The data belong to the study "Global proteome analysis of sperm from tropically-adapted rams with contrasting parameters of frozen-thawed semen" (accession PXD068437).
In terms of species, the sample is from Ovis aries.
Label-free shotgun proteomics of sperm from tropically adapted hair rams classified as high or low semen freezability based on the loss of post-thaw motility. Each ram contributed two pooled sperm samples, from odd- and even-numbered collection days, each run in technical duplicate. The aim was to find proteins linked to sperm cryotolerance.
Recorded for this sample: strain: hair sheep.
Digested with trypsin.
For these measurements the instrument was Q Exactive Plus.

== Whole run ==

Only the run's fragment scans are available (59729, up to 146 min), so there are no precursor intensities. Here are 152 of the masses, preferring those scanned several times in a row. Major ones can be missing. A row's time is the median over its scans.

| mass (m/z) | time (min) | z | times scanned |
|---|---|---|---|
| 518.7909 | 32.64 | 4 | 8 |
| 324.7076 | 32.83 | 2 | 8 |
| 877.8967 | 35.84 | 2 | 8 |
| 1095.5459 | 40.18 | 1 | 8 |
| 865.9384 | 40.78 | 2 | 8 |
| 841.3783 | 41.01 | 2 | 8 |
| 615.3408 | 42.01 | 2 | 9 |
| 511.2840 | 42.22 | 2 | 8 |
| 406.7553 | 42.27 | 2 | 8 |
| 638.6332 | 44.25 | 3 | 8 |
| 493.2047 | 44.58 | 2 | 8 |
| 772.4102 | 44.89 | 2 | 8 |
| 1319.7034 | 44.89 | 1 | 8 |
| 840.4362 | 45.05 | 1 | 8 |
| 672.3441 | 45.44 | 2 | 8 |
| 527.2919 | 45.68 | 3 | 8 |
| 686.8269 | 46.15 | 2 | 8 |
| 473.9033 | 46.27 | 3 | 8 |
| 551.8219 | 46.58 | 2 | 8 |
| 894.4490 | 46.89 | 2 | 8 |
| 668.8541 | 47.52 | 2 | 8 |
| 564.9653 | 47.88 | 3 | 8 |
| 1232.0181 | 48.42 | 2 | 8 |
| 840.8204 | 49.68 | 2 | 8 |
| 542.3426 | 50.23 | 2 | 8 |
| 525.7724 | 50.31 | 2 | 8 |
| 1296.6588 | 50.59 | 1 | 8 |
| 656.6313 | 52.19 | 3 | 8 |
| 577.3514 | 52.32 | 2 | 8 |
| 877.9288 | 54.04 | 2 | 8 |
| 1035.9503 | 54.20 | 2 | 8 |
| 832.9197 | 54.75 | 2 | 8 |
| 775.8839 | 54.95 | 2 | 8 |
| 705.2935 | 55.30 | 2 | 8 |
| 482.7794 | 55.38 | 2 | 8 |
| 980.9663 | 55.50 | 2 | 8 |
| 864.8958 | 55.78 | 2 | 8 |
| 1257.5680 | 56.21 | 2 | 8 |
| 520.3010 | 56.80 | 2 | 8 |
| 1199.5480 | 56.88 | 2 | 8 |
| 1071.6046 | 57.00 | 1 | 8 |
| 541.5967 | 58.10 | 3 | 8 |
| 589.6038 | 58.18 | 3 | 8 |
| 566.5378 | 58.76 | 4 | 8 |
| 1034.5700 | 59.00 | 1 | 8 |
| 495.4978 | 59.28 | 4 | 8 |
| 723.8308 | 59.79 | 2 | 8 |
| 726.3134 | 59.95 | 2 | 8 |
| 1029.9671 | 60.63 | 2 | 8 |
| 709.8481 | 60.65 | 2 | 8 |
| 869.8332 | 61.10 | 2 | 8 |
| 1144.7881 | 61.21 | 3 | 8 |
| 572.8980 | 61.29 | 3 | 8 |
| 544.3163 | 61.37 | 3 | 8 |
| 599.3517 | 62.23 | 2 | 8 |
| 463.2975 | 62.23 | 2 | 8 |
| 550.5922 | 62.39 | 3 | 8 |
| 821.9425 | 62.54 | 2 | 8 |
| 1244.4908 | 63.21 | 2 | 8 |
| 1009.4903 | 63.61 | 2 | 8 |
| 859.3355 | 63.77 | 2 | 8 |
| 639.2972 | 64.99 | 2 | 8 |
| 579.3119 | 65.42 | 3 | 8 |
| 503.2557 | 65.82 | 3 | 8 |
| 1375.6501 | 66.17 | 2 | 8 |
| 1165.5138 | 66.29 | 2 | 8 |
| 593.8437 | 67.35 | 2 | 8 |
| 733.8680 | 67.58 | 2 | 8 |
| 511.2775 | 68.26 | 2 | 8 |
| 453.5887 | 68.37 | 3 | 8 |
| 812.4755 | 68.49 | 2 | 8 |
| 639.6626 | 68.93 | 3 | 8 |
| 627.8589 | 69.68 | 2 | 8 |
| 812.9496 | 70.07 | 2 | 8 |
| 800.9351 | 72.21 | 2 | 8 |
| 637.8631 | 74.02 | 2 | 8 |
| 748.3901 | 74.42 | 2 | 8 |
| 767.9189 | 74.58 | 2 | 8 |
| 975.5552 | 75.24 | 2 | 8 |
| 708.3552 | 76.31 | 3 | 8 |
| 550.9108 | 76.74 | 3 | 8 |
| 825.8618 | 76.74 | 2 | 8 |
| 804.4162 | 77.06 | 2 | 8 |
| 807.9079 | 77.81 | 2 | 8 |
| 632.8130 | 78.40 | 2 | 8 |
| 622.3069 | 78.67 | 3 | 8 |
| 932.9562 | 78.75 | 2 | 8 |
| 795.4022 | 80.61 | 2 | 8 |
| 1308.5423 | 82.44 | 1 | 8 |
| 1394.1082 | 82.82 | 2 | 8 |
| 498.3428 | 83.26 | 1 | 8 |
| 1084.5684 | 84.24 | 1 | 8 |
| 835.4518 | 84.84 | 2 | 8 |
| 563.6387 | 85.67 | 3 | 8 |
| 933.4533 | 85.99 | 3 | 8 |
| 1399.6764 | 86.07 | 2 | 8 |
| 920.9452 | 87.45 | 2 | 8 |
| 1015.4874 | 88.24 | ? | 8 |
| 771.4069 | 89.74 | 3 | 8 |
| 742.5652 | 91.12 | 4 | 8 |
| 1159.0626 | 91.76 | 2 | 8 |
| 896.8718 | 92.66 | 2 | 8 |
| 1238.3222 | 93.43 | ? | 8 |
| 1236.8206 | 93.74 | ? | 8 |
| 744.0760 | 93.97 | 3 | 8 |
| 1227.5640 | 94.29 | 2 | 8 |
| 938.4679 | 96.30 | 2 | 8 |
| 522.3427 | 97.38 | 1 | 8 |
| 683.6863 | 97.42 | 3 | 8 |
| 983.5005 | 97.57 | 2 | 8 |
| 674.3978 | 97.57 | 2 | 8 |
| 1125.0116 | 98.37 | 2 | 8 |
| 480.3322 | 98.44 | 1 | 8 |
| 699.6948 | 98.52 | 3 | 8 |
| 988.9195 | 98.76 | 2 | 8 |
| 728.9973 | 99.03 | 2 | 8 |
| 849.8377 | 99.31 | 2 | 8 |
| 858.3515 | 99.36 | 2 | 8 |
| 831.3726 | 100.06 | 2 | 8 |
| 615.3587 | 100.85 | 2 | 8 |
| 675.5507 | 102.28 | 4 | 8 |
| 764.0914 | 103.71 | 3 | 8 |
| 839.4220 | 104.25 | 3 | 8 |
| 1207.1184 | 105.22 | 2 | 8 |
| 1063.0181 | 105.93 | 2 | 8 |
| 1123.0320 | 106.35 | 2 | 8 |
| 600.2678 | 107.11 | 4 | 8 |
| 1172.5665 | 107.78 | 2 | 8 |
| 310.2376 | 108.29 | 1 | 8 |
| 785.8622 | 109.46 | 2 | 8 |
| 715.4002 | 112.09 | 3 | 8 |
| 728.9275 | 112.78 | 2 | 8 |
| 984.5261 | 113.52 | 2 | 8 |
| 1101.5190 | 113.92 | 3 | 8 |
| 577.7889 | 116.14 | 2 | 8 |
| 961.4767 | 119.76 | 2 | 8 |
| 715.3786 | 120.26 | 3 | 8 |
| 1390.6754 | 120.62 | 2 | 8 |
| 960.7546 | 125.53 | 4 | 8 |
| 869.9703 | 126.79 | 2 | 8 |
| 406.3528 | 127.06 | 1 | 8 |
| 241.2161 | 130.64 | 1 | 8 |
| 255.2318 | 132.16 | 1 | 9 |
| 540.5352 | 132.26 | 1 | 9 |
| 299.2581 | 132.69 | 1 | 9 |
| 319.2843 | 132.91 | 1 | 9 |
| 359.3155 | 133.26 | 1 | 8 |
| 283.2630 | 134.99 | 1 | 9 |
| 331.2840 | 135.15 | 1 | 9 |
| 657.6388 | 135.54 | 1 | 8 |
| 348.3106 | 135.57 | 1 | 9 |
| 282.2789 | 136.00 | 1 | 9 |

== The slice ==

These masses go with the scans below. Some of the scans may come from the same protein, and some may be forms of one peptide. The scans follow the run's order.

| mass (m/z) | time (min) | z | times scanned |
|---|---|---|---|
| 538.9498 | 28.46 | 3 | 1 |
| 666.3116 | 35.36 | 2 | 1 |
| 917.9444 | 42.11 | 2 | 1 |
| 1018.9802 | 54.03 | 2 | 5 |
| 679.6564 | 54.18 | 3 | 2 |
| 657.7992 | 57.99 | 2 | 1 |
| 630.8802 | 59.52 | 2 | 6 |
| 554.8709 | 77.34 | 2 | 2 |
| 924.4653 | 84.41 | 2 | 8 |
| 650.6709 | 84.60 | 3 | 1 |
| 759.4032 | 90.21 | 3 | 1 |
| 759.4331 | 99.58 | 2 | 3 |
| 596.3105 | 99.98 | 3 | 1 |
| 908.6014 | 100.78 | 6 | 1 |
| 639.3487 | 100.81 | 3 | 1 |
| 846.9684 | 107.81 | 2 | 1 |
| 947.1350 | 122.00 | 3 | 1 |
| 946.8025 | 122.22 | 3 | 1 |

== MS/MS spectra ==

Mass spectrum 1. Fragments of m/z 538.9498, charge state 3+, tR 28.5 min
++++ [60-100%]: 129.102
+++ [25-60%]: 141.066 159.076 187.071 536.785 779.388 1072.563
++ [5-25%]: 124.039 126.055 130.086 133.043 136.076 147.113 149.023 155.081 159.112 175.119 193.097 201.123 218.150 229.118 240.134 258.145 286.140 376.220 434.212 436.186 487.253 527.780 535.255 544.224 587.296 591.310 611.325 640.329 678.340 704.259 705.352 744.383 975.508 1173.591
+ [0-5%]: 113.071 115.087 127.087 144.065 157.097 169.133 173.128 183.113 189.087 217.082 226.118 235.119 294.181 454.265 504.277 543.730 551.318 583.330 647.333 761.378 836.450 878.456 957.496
Fragment annotation:
- y(1) +K, 147.113
- y(2) +A, 218.150
- y(4) +GT, 376.220
- y(5) +Q, 504.277
- y(6) +S, 591.310
- y(7) +S, 678.340
- y(8) +T, 779.388
- y(9) +V, 878.456
- y(10) +P, 975.508
- y(11) +P, 1072.563
- y(11)++, 536.785
- b(2) +GE, 187.071
- b(3) +V, 286.140
- b(6) +EKP, 640.329
- b(8) +PV, 836.450
- y(1)-H2O, 129.102
- y(1)-NH3, 130.086
- y(2)-NH3, 201.123
- y(5)-NH3, 487.253
- y(8)-H2O, 761.378
- y(10)-H2O, 957.496
- y(11)-H2O++, 527.780
- a(2), 159.076
- a(3), 258.145
- int(TS), 189.087
- int(EV), 229.118
- int(PPV), 294.181
- int(VEKP), 454.265
Candidate sequences:
1) GEVEKPPVTSSQGTAK - high, 99%

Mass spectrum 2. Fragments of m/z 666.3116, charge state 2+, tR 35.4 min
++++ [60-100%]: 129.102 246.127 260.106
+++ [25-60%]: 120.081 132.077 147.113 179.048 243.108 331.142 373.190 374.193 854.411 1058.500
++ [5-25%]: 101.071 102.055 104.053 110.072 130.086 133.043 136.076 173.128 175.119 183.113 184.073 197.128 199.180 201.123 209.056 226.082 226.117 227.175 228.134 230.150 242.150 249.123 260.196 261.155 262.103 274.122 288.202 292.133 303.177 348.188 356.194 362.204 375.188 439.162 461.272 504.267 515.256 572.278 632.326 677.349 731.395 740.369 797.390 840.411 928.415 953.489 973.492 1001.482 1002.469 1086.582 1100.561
Fragment annotation:
- y(1) +R, 175.119
- y(3) +AG, 303.177
- y(5) +PD, 515.256
- y(6) +G, 572.278
- y(8) +PA, 740.369
- y(9) +G, 797.390
- y(10) +G, 854.411
- y(11) +F, 1001.482
- y(12) +G, 1058.500
- b(2) +C[Carbamidomethyl]L, 274.122
- b(3) +G, 331.142
- a(1), 133.043
- a(2), 246.127
- int(GPA), 226.117
- imm. F, 120.081
Candidate sequences:
1) C[Carbamidomethyl]LGFGGPAGPDAGR - high, 99%
Probable second peptide in the scan: KTFLYSELSNK/2 at m/z 665.36, with y(1) 147.113, b(2) 230.150, y(2) 261.155, y(3) 348.188, y(4) 461.272, y(6) 677.349, y(7) 840.411, y(8) 953.489, y(9) 1100.561

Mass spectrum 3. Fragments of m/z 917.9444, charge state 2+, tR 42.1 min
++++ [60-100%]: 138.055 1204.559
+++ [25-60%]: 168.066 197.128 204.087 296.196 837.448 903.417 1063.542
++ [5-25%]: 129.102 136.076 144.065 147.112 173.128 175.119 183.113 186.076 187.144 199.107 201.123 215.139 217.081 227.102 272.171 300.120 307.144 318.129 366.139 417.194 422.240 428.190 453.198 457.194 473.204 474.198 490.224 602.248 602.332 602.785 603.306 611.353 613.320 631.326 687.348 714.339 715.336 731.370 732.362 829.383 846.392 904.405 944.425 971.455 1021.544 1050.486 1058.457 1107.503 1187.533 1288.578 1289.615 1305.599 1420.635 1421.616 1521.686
Fragment annotation:
- y(1) +K, 147.112
- y(4) +NND, 490.224
- y(5) +I, 603.306
- y(6) +Q, 731.370
- y(7) +D, 846.392
- y(8) +G, 903.417
- y(9) +F, 1050.486
- y(10) +G, 1107.503
- y(11) +P, 1204.559
- y(11)++, 602.785
- y(12) +T, 1305.599
- y(13) +D, 1420.635
- y(14) +T, 1521.686
- b(2) +LT, 215.139
- b(6), 631.326
- y(1)-H2O, 129.102
- y(4)-NH3, 473.204
- y(6)-NH3, 714.339
- y(7)-NH3, 829.383
- y(11)-NH3, 1187.533
- y(12)-NH3, 1288.578
- b(2)-H2O, 197.128
- b(3)-H2O, 296.196
- b(6)-H2O, 613.320
- a(2), 187.144
- int(TV-CO), 173.128
- int(TV-H2O), 183.113
- int(TP), 199.107
- int(TV), 201.123
- int(TD), 217.081
- int(TDT-H2O), 300.120
- int(TDT), 318.129
- int(PGFGD), 474.198
Candidate sequences:
1) LTVTDTPGFGDQINNDK - high, 99%

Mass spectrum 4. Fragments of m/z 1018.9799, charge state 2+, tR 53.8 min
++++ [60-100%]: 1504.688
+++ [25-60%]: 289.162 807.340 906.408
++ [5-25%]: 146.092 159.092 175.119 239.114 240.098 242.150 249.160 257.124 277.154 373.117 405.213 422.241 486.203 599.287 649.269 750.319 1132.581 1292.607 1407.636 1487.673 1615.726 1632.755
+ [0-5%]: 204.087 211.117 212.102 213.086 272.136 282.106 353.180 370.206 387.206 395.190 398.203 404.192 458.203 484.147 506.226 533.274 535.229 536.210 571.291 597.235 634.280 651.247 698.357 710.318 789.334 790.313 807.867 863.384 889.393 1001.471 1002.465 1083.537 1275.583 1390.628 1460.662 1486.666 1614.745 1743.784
Fragment annotation:
- y(1) +R, 175.119
- y(2) +N, 289.162
- y(3) +D, 404.192
- y(4) +M, 535.229
- y(5) +N, 649.269
- y(6) +T, 750.319
- y(7) +G, 807.340
- y(8) +V, 906.408
- y(10) +LL, 1132.581
- y(11) +C[Carbamidomethyl], 1292.607
- y(12) +D, 1407.636
- y(13) +P, 1504.688
- y(14) +Q, 1632.755
- b(2) +YL, 277.154
- b(3) +Q, 405.213
- b(4) +Q, 533.274
- y(2)-NH3, 272.136
- y(7)-H2O, 789.334
- y(7)-NH3, 790.313
- y(9)-NH3, 1002.465
- y(11)-NH3, 1275.583
- y(13)-H2O, 1486.666
- y(13)-NH3, 1487.673
- y(14)-H2O, 1614.745
- y(14)-NH3, 1615.726
- y(14)-H2O++, 807.867
- y(15)-NH3, 1743.784
- b(3)-H2O, 387.206
- a(2), 249.160
- int(PD), 213.086
- int(LQ), 242.150
- int(QQ), 257.124
- int(LQQ), 370.206
- int(PDC[Carbamidomethyl]), 373.117
- int(PDC[Carbamidomethyl]L), 486.203
- int(PDC[Carbamidomethyl]LL), 599.287
- int(PDC[Carbamidomethyl]LLV), 698.357
Candidate sequences:
1) YLQQPDC[Carbamidomethyl]LLVGTNMDNR - high, 99%

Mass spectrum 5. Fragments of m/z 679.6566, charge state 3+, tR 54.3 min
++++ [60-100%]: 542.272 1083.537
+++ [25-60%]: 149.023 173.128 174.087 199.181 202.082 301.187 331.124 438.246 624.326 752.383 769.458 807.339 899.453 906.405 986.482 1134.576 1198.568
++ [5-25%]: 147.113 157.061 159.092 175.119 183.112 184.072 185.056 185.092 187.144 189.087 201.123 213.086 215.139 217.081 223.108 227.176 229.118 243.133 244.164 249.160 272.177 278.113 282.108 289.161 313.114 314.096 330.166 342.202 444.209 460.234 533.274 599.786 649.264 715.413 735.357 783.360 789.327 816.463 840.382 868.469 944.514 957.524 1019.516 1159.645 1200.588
The same neutral mass as scan 4, in a different charge state and at about the same time. Recurring here: scan 4's b(4), y(1), y(2), y(5), y(7) and y(8).
Fragment annotation:
- y(1) +R, 175.119
- y(2) +N, 289.161
- y(5) +NMD, 649.264
- y(7) +GT, 807.339
- y(8) +V, 906.405
- b(4), 533.274
- y(7)-H2O, 789.327
- a(2), 249.160
Candidate sequences:
1) YLQQPDC[Carbamidomethyl]LLVGTNMDNR - fairly high, 90%

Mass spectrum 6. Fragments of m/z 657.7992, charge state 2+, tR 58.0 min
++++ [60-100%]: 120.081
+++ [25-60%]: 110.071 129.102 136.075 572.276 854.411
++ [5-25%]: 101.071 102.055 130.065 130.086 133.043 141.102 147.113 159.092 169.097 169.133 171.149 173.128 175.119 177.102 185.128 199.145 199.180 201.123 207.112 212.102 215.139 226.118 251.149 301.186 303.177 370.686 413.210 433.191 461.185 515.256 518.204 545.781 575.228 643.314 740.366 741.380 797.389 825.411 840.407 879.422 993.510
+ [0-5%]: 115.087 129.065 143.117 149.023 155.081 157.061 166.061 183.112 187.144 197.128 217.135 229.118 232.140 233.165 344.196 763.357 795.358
Against scan 2, the neutral mass is about 17.02 Da lighter. Shared peaks include scan 2's y(1), y(3), y(5), y(6), y(8), y(9) and y(10).
Fragment annotation:
- y(1) +R, 175.119
- y(2) +G, 232.140
- y(3) +A, 303.177
- y(5) +PD, 515.256
- y(6) +G, 572.276
- y(7) +A, 643.314
- y(8) +P, 740.366
- y(8)++, 370.686
- y(9) +G, 797.389
- y(10) +G, 854.411
- b(4), 461.185
- b(5) +G, 518.204
- b(6) +G, 575.228
- a(4), 433.191
- int(AG-CO), 101.071
- int(AG), 129.065
- int(PA-CO), 141.102
- int(GP), 155.081
- int(PA), 169.097
- int(GGP), 212.102
- int(GPA), 226.118
- imm. F, 120.081
Candidate sequences:
1) C[Pyro-carbamidomethyl]LGFGGPAGPDAGR - medium, 70%

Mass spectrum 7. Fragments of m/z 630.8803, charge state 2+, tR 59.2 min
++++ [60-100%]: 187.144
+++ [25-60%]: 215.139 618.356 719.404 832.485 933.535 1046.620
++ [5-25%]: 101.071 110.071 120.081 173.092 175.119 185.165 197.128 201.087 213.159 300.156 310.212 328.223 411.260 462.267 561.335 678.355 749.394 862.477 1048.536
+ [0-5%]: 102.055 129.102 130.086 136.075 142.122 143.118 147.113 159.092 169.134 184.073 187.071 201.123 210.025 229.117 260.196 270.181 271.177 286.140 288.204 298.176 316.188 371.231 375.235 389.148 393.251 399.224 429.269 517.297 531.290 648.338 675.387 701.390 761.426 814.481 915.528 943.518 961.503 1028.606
Fragment annotation:
- y(1) +R, 175.119
- y(2) +L, 288.204
- y(3) +S, 375.235
- y(4) +S, 462.267
- y(5) +V, 561.335
- y(6) +G, 618.356
- y(7) +T, 719.404
- y(8) +L, 832.485
- y(9) +T, 933.535
- y(10) +L, 1046.620
- b(2) +TI, 215.139
- b(3) +L, 328.223
- b(4) +T, 429.269
- y(2)-NH3, 271.177
- y(7)-H2O, 701.390
- y(8)-H2O, 814.481
- y(9)-H2O, 915.528
- y(10)-H2O, 1028.606
- b(2)-H2O, 197.128
- b(3)-H2O, 310.212
- b(4)-H2O, 411.260
- a(2), 187.144
- int(SL), 201.123
- int(TLT-H2O), 298.176
- int(TLT), 316.188
- int(LTGV), 371.231
Candidate sequences:
1) TILTLTGVSSLR - high, 99%
Probable second peptide in the scan: AEVEAIMEQLK/2 at m/z 630.83, with y(1) 147.113, b(2) 201.087, y(2) 260.196, b(3) 300.156, y(4) 517.297, y(5) 648.338, y(6) 761.426, y(8) 961.503

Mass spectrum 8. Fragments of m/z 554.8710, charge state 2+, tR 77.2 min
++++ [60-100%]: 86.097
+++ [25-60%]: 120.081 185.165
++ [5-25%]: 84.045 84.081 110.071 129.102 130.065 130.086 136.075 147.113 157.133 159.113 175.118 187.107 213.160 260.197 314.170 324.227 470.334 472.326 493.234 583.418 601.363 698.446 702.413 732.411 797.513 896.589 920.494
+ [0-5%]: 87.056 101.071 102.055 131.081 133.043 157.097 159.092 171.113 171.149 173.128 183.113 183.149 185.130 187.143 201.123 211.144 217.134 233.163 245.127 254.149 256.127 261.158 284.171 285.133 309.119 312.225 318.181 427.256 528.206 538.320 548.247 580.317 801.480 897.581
Fragment annotation:
- y(1) +K, 147.113
- y(2) +L, 260.197
- y(4) +PI, 470.334
- y(5) +L, 583.418
- y(6) +D, 698.446
- y(7) +V, 797.513
- y(8) +V, 896.589
- b(2) +VL, 213.160
- b(3) +V, 312.225
- y(1)-H2O, 129.102
- y(1)-NH3, 130.086
- a(2), 185.165
- int(LP-CO), 183.149
- int(LP), 211.144
- int(VVD), 314.170
- int(LPI), 324.227
- int(LVVD), 427.256
- imm. K-NH3, 84.081
- imm. L/I, 86.097
Candidate sequences:
1) VLVVDLPILK - high, 99%

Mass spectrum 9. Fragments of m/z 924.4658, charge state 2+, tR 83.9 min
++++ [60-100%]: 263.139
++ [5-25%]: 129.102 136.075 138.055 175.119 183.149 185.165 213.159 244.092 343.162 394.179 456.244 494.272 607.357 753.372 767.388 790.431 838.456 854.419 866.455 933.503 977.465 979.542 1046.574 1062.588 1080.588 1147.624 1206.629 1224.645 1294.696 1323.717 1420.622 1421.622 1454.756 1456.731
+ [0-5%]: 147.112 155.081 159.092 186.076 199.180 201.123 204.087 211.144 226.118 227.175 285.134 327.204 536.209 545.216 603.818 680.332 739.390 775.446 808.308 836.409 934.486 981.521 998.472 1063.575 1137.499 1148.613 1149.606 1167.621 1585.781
Fragment annotation: no ion series assigned
Candidate sequences: no reliable match

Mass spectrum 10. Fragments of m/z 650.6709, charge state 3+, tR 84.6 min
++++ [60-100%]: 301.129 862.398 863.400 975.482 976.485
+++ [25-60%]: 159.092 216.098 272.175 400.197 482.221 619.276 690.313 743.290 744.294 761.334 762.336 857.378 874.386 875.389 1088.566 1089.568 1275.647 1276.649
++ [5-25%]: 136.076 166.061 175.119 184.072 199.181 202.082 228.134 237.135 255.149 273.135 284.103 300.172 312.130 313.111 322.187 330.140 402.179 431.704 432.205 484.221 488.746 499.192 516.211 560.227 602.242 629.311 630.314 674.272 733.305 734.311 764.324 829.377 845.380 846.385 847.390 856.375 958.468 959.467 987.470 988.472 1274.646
Fragment annotation: no ion series assigned
Candidate sequences: no confident match

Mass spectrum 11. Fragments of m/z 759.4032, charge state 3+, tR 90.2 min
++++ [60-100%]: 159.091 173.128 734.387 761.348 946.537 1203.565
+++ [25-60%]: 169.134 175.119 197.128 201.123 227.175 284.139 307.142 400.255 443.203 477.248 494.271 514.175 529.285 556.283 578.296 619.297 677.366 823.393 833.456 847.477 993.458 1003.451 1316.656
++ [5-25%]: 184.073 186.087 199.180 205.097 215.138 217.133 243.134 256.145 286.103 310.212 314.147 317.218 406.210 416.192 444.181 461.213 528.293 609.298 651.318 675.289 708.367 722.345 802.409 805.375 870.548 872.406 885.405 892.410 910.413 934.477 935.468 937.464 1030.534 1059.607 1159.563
Fragment annotation:
- y(3) +GLK, 317.218
- y(4) +C[Carbamidomethyl], 477.248
- y(5) +T, 578.296
- y(6) +V, 677.366
- y(7) +G, 734.387
- y(8) +L, 847.477
- b(2) +TV, 201.123
- b(11), 1203.565
- b(12) +I, 1316.656
- a(2), 173.128
Candidate sequences:
1) TVMVGDRLDTDILLGVTC[Carbamidomethyl]GLK - fairly high, 90%

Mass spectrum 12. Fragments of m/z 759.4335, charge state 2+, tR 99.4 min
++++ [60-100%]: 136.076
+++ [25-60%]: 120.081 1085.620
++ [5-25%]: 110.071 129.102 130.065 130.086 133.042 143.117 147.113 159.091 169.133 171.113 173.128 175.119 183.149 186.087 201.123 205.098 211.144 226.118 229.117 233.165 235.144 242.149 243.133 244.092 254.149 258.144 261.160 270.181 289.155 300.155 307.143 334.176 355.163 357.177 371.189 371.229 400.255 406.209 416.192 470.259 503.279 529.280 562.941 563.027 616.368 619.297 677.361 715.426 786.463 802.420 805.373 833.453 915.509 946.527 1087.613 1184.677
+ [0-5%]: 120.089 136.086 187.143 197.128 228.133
Fragment annotation:
- y(1) +K, 147.113
- y(4) +DQL, 503.279
- y(5) +L, 616.368
- y(6) +V, 715.426
- y(7) +A, 786.463
- y(8) +E, 915.509
- y(10) +GI, 1085.620
- y(11) +V, 1184.677
- b(2) +LG, 171.113
- b(3) +Y, 334.176
- y(1)-H2O, 129.102
- y(1)-NH3, 130.086
- y(3)-NH3, 371.229
- a(2), 143.117
- int(VGI), 270.181
- int(GIE), 300.155
- int(LDQ), 357.177
- int(GIEA), 371.189
- int(LDQL), 470.259
- imm. Y, 136.076
Candidate sequences:
1) LGYVGIEAVLDQLK - high, 99%

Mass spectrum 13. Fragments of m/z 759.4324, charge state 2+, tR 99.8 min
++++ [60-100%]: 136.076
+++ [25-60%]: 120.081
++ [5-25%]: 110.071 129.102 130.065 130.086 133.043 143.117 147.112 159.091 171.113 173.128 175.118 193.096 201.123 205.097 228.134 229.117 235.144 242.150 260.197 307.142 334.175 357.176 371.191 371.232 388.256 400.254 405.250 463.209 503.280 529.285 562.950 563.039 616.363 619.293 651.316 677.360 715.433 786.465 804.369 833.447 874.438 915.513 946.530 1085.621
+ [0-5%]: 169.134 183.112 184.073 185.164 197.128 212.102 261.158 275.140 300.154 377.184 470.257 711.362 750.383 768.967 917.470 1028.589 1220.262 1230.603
The same precursor as scan 12 and at about the same time. Shared peaks include that scan's b(3), y(1), y(4), y(5), y(6), y(7), y(8) and y(10).
Fragment annotation:
- y(1) +K, 147.112
- y(2) +L, 260.197
- y(3) +Q, 388.256
- y(4) +D, 503.280
- y(5) +L, 616.363
- y(6) +V, 715.433
- y(7) +A, 786.465
- y(8) +E, 915.513
- y(9) +I, 1028.589
- y(10) +G, 1085.621
- b(2) +LG, 171.113
- b(3) +Y, 334.175
- y(1)-H2O, 129.102
- y(1)-NH3, 130.086
- y(3)-NH3, 371.232
- a(2), 143.117
- int(LD-CO), 201.123
- int(LD), 229.117
- int(QL), 242.150
- int(GIE), 300.154
- int(LDQ), 357.176
- int(GIEA), 371.191
- int(GYVG), 377.184
- int(LDQL), 470.257
- imm. Y, 136.076
Candidate sequences:
1) LGYVGIEAVLDQLK - high, 99%

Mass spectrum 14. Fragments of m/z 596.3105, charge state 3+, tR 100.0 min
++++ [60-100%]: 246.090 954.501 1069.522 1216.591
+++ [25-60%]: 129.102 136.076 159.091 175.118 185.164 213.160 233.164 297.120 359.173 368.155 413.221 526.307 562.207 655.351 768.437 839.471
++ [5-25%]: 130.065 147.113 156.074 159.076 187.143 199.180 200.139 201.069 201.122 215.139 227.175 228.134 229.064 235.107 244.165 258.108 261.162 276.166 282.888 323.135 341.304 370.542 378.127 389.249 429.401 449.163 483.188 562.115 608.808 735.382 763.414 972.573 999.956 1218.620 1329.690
Fragment annotation:
- y(1) +R, 175.118
- y(2) +T, 276.166
- y(3) +L, 389.249
- y(4) +H, 526.307
- y(5) +E, 655.351
- y(6) +L, 768.437
- y(7) +A, 839.471
- y(8) +D, 954.501
- y(9) +D, 1069.522
- y(10) +F, 1216.591
- b(2) +MN, 246.090
- b(3) +L, 359.173
- b(2)-NH3, 229.064
- int(LV-CO), 185.164
- int(LT-CO), 187.143
- int(NL-CO), 200.139
- int(LV), 213.160
- int(LT), 215.139
- int(NL), 228.134
- int(LF-CO), 233.164
- int(LF), 261.162
- int(FDD), 378.127
- int(FDDA), 449.163
Candidate sequences:
1) MNLVLFDDALEHLTR - high, 99%

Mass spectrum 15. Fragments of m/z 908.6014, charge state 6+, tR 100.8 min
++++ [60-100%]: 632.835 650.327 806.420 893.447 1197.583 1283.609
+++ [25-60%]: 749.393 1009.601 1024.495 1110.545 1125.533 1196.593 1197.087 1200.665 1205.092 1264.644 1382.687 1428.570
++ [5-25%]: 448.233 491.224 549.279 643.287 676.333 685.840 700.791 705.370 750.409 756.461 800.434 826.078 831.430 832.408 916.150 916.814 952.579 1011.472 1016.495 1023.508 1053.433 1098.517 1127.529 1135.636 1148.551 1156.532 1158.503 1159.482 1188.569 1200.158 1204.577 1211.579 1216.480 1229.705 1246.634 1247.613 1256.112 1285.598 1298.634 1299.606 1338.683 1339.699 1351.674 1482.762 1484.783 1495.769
Fragment annotation: no ion series assigned
Candidate sequences: unidentified
Seems to contain ions of: LTTPTYGDLNHLVSATM[Oxidation]SGVTTC[Carbamidomethyl]LR/3 at m/z 908.78, with y(3) 448.233, y(4) 549.279, y(5) 650.327, y(6) 749.393, y(7) 806.420, y(8) 893.447, y(12) 1299.606

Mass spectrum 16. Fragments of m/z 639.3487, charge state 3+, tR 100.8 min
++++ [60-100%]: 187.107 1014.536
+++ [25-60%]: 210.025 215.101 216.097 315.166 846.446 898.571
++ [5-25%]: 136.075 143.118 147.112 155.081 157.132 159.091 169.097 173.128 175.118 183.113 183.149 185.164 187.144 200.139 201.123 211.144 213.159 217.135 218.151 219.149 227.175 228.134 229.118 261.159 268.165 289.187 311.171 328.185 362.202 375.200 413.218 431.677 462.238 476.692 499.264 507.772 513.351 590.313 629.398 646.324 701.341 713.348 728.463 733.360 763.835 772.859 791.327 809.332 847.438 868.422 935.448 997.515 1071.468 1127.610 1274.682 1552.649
Fragment annotation:
- y(1) +K, 147.112
- y(4) +SQH, 499.264
- y(5) +F, 646.324
- y(6) +S, 733.360
- y(7) +L, 846.446
- y(9) +PA, 1014.536
- y(9)++, 507.772
- y(10) +L, 1127.610
- y(11) +F, 1274.682
- b(2) +DV, 215.101
- b(3) +I, 328.185
- y(9)-NH3, 997.515
- a(2), 187.107
- int(SQV), 315.166
- int(QVF), 375.200
Candidate sequences:
1) DVISQVFLPALSFSQHK - high, 99%

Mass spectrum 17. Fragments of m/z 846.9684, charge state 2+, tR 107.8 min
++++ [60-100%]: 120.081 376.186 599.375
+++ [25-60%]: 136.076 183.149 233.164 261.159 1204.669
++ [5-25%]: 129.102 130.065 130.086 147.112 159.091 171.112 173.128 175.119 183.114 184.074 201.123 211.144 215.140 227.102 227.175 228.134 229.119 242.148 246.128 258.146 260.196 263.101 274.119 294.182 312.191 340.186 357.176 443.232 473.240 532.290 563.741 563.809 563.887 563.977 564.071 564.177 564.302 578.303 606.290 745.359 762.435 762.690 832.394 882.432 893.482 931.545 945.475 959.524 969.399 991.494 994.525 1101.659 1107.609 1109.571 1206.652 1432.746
Fragment annotation:
- y(1) +K, 147.112
- y(2) +L, 260.196
- y(5) +PEL, 599.375
- y(6) +Y, 762.435
- y(7) +M, 893.482
- y(8) +T, 994.525
- y(9) +I, 1107.609
- y(10) +P, 1204.669
- b(2) +LF, 261.159
- b(3) +D, 376.186
- y(1)-H2O, 129.102
- y(1)-NH3, 130.086
- a(2), 233.164
- int(LP-CO), 183.149
- int(DL-CO), 201.123
- int(LP), 211.144
- int(IT), 215.140
- int(PE), 227.102
- int(LL), 227.175
- int(DL), 229.119
- int(FD), 263.101
- int(PIT-H2O), 294.182
- int(PIT), 312.191
- int(PEL), 340.186
- int(PITM), 443.232
- int(FDLP), 473.240
- int(PITMY), 606.290
- imm. F, 120.081
- imm. Y, 136.076
Candidate sequences:
1) LFDLPITMYPELLK - high, 99%

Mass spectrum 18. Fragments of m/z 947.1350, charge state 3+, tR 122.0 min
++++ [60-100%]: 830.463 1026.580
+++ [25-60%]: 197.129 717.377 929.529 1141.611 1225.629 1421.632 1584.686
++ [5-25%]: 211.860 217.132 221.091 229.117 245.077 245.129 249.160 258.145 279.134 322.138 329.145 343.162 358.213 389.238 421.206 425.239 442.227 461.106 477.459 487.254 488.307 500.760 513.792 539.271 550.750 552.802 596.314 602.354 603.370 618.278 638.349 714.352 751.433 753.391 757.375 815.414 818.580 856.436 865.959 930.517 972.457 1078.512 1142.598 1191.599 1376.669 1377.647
Fragment annotation:
- y(3) +LEK, 389.238
- y(4) +V, 488.307
- y(5) +N, 602.354
- y(6) +D, 717.377
- y(7) +I, 830.463
- y(8) +V, 929.529
- y(9) +P, 1026.580
- y(9)++, 513.792
- y(10) +D, 1141.611
- b(2) +YG, 221.091
- b(3) +T, 322.138
- b(12), 1421.632
- b(13) +Y, 1584.686
- y(2)-H2O, 258.145
- int(PV), 197.129
- int(PF-CO), 217.132
- int(ID), 229.117
- int(DE), 245.077
- int(PF), 245.129
- int(DNV), 329.145
- int(IDN), 343.162
- int(PFL), 358.213
- int(IDPV), 425.239
- int(VIDN), 442.227
- int(PVIDNV), 638.349
Candidate sequences:
1) YGTPFLFHDVDEYIDPVIDNVLEK via the M+1 peak - high, 99%

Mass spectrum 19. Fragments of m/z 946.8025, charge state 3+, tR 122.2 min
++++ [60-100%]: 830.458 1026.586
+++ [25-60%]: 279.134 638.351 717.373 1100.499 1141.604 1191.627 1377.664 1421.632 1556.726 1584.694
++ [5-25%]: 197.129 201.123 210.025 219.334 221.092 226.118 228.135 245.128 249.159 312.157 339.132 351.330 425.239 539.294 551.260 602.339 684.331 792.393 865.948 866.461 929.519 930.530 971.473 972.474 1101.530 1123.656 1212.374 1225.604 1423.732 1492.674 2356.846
Fragment annotation:
- y(6), 717.373
- y(7) +I, 830.458
- y(8) +V, 929.519
- y(9) +P, 1026.586
- y(10) +D, 1141.604
- b(2) +YG, 221.092
- b(12), 1421.632
- b(13) +Y, 1584.694
- int(IDPV), 425.239
- int(PVIDNV), 638.351
- y(8) 13C, 930.530
Candidate sequences:
1) YGTPFLFHDVDEYIDPVIDNVLEK - fairly high, 90%

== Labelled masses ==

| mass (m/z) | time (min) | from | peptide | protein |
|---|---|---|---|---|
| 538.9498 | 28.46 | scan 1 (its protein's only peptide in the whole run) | GEVEKPPVTSSQGTAK | STK33 (rests on one peptide) |
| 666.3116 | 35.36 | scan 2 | C[Carbamidomethyl]LGFGGPAGPDAGR | PGP |
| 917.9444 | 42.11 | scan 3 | LTVTDTPGFGDQINNDK | Septin (A0A6P7DFP4) |
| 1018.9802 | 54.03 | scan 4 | YLQQPDC[Carbamidomethyl]LLVGTNMDNR | PGP |
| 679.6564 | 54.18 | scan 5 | YLQQPDC[Carbamidomethyl]LLVGTNMDNR | PGP |
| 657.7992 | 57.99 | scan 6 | C[Pyro-carbamidomethyl]LGFGGPAGPDAGR (uncertain) | PGP, if the peptide is right |
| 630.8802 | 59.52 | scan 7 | TILTLTGVSSLR | PGP |
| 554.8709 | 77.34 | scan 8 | VLVVDLPILK | DNAH10 |
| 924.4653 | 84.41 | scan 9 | unlabelled | - |
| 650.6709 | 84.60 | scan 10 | unlabelled | - |
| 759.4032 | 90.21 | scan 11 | TVMVGDRLDTDILLGVTC[Carbamidomethyl]GLK | PGP |
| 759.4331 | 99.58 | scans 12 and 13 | LGYVGIEAVLDQLK | Septin (A0A6P7DFP4) |
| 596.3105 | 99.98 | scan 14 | MNLVLFDDALEHLTR | DNAH10 |
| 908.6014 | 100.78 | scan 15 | unlabelled | - |
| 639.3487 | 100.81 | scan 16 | DVISQVFLPALSFSQHK | DNAH10 |
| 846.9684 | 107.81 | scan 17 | LFDLPITMYPELLK | DNAH10 |
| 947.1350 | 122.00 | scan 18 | YGTPFLFHDVDEYIDPVIDNVLEK via the M+1 peak | DNAH10 |
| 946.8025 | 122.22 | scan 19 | YGTPFLFHDVDEYIDPVIDNVLEK | DNAH10 |

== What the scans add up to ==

- Scans 2, 4, 5, 7 and 11: 4 peptides of Phosphoglycolate phosphatase (PGP, A0AC11CSS9). These scans cover residues 166-179, 270-286 and 338-370 of its 404 residues. Scan 6 may belong here too.
- Scans 3, 12 and 13: 2 peptides of Septin (JEQ12_012306, A0A6P7DFP4). These scans cover residues 26-39 and 107-123 of its 361 residues.
- Scans 8, 14, 16, 17, 18 and 19: 5 peptides of Dynein axonemal heavy chain 10 (DNAH10, A0AC11B1K3). These scans cover residues 205-221, 1362-1375, 2892-2906, 3594-3617 and 4521-4530 of its 4590 residues.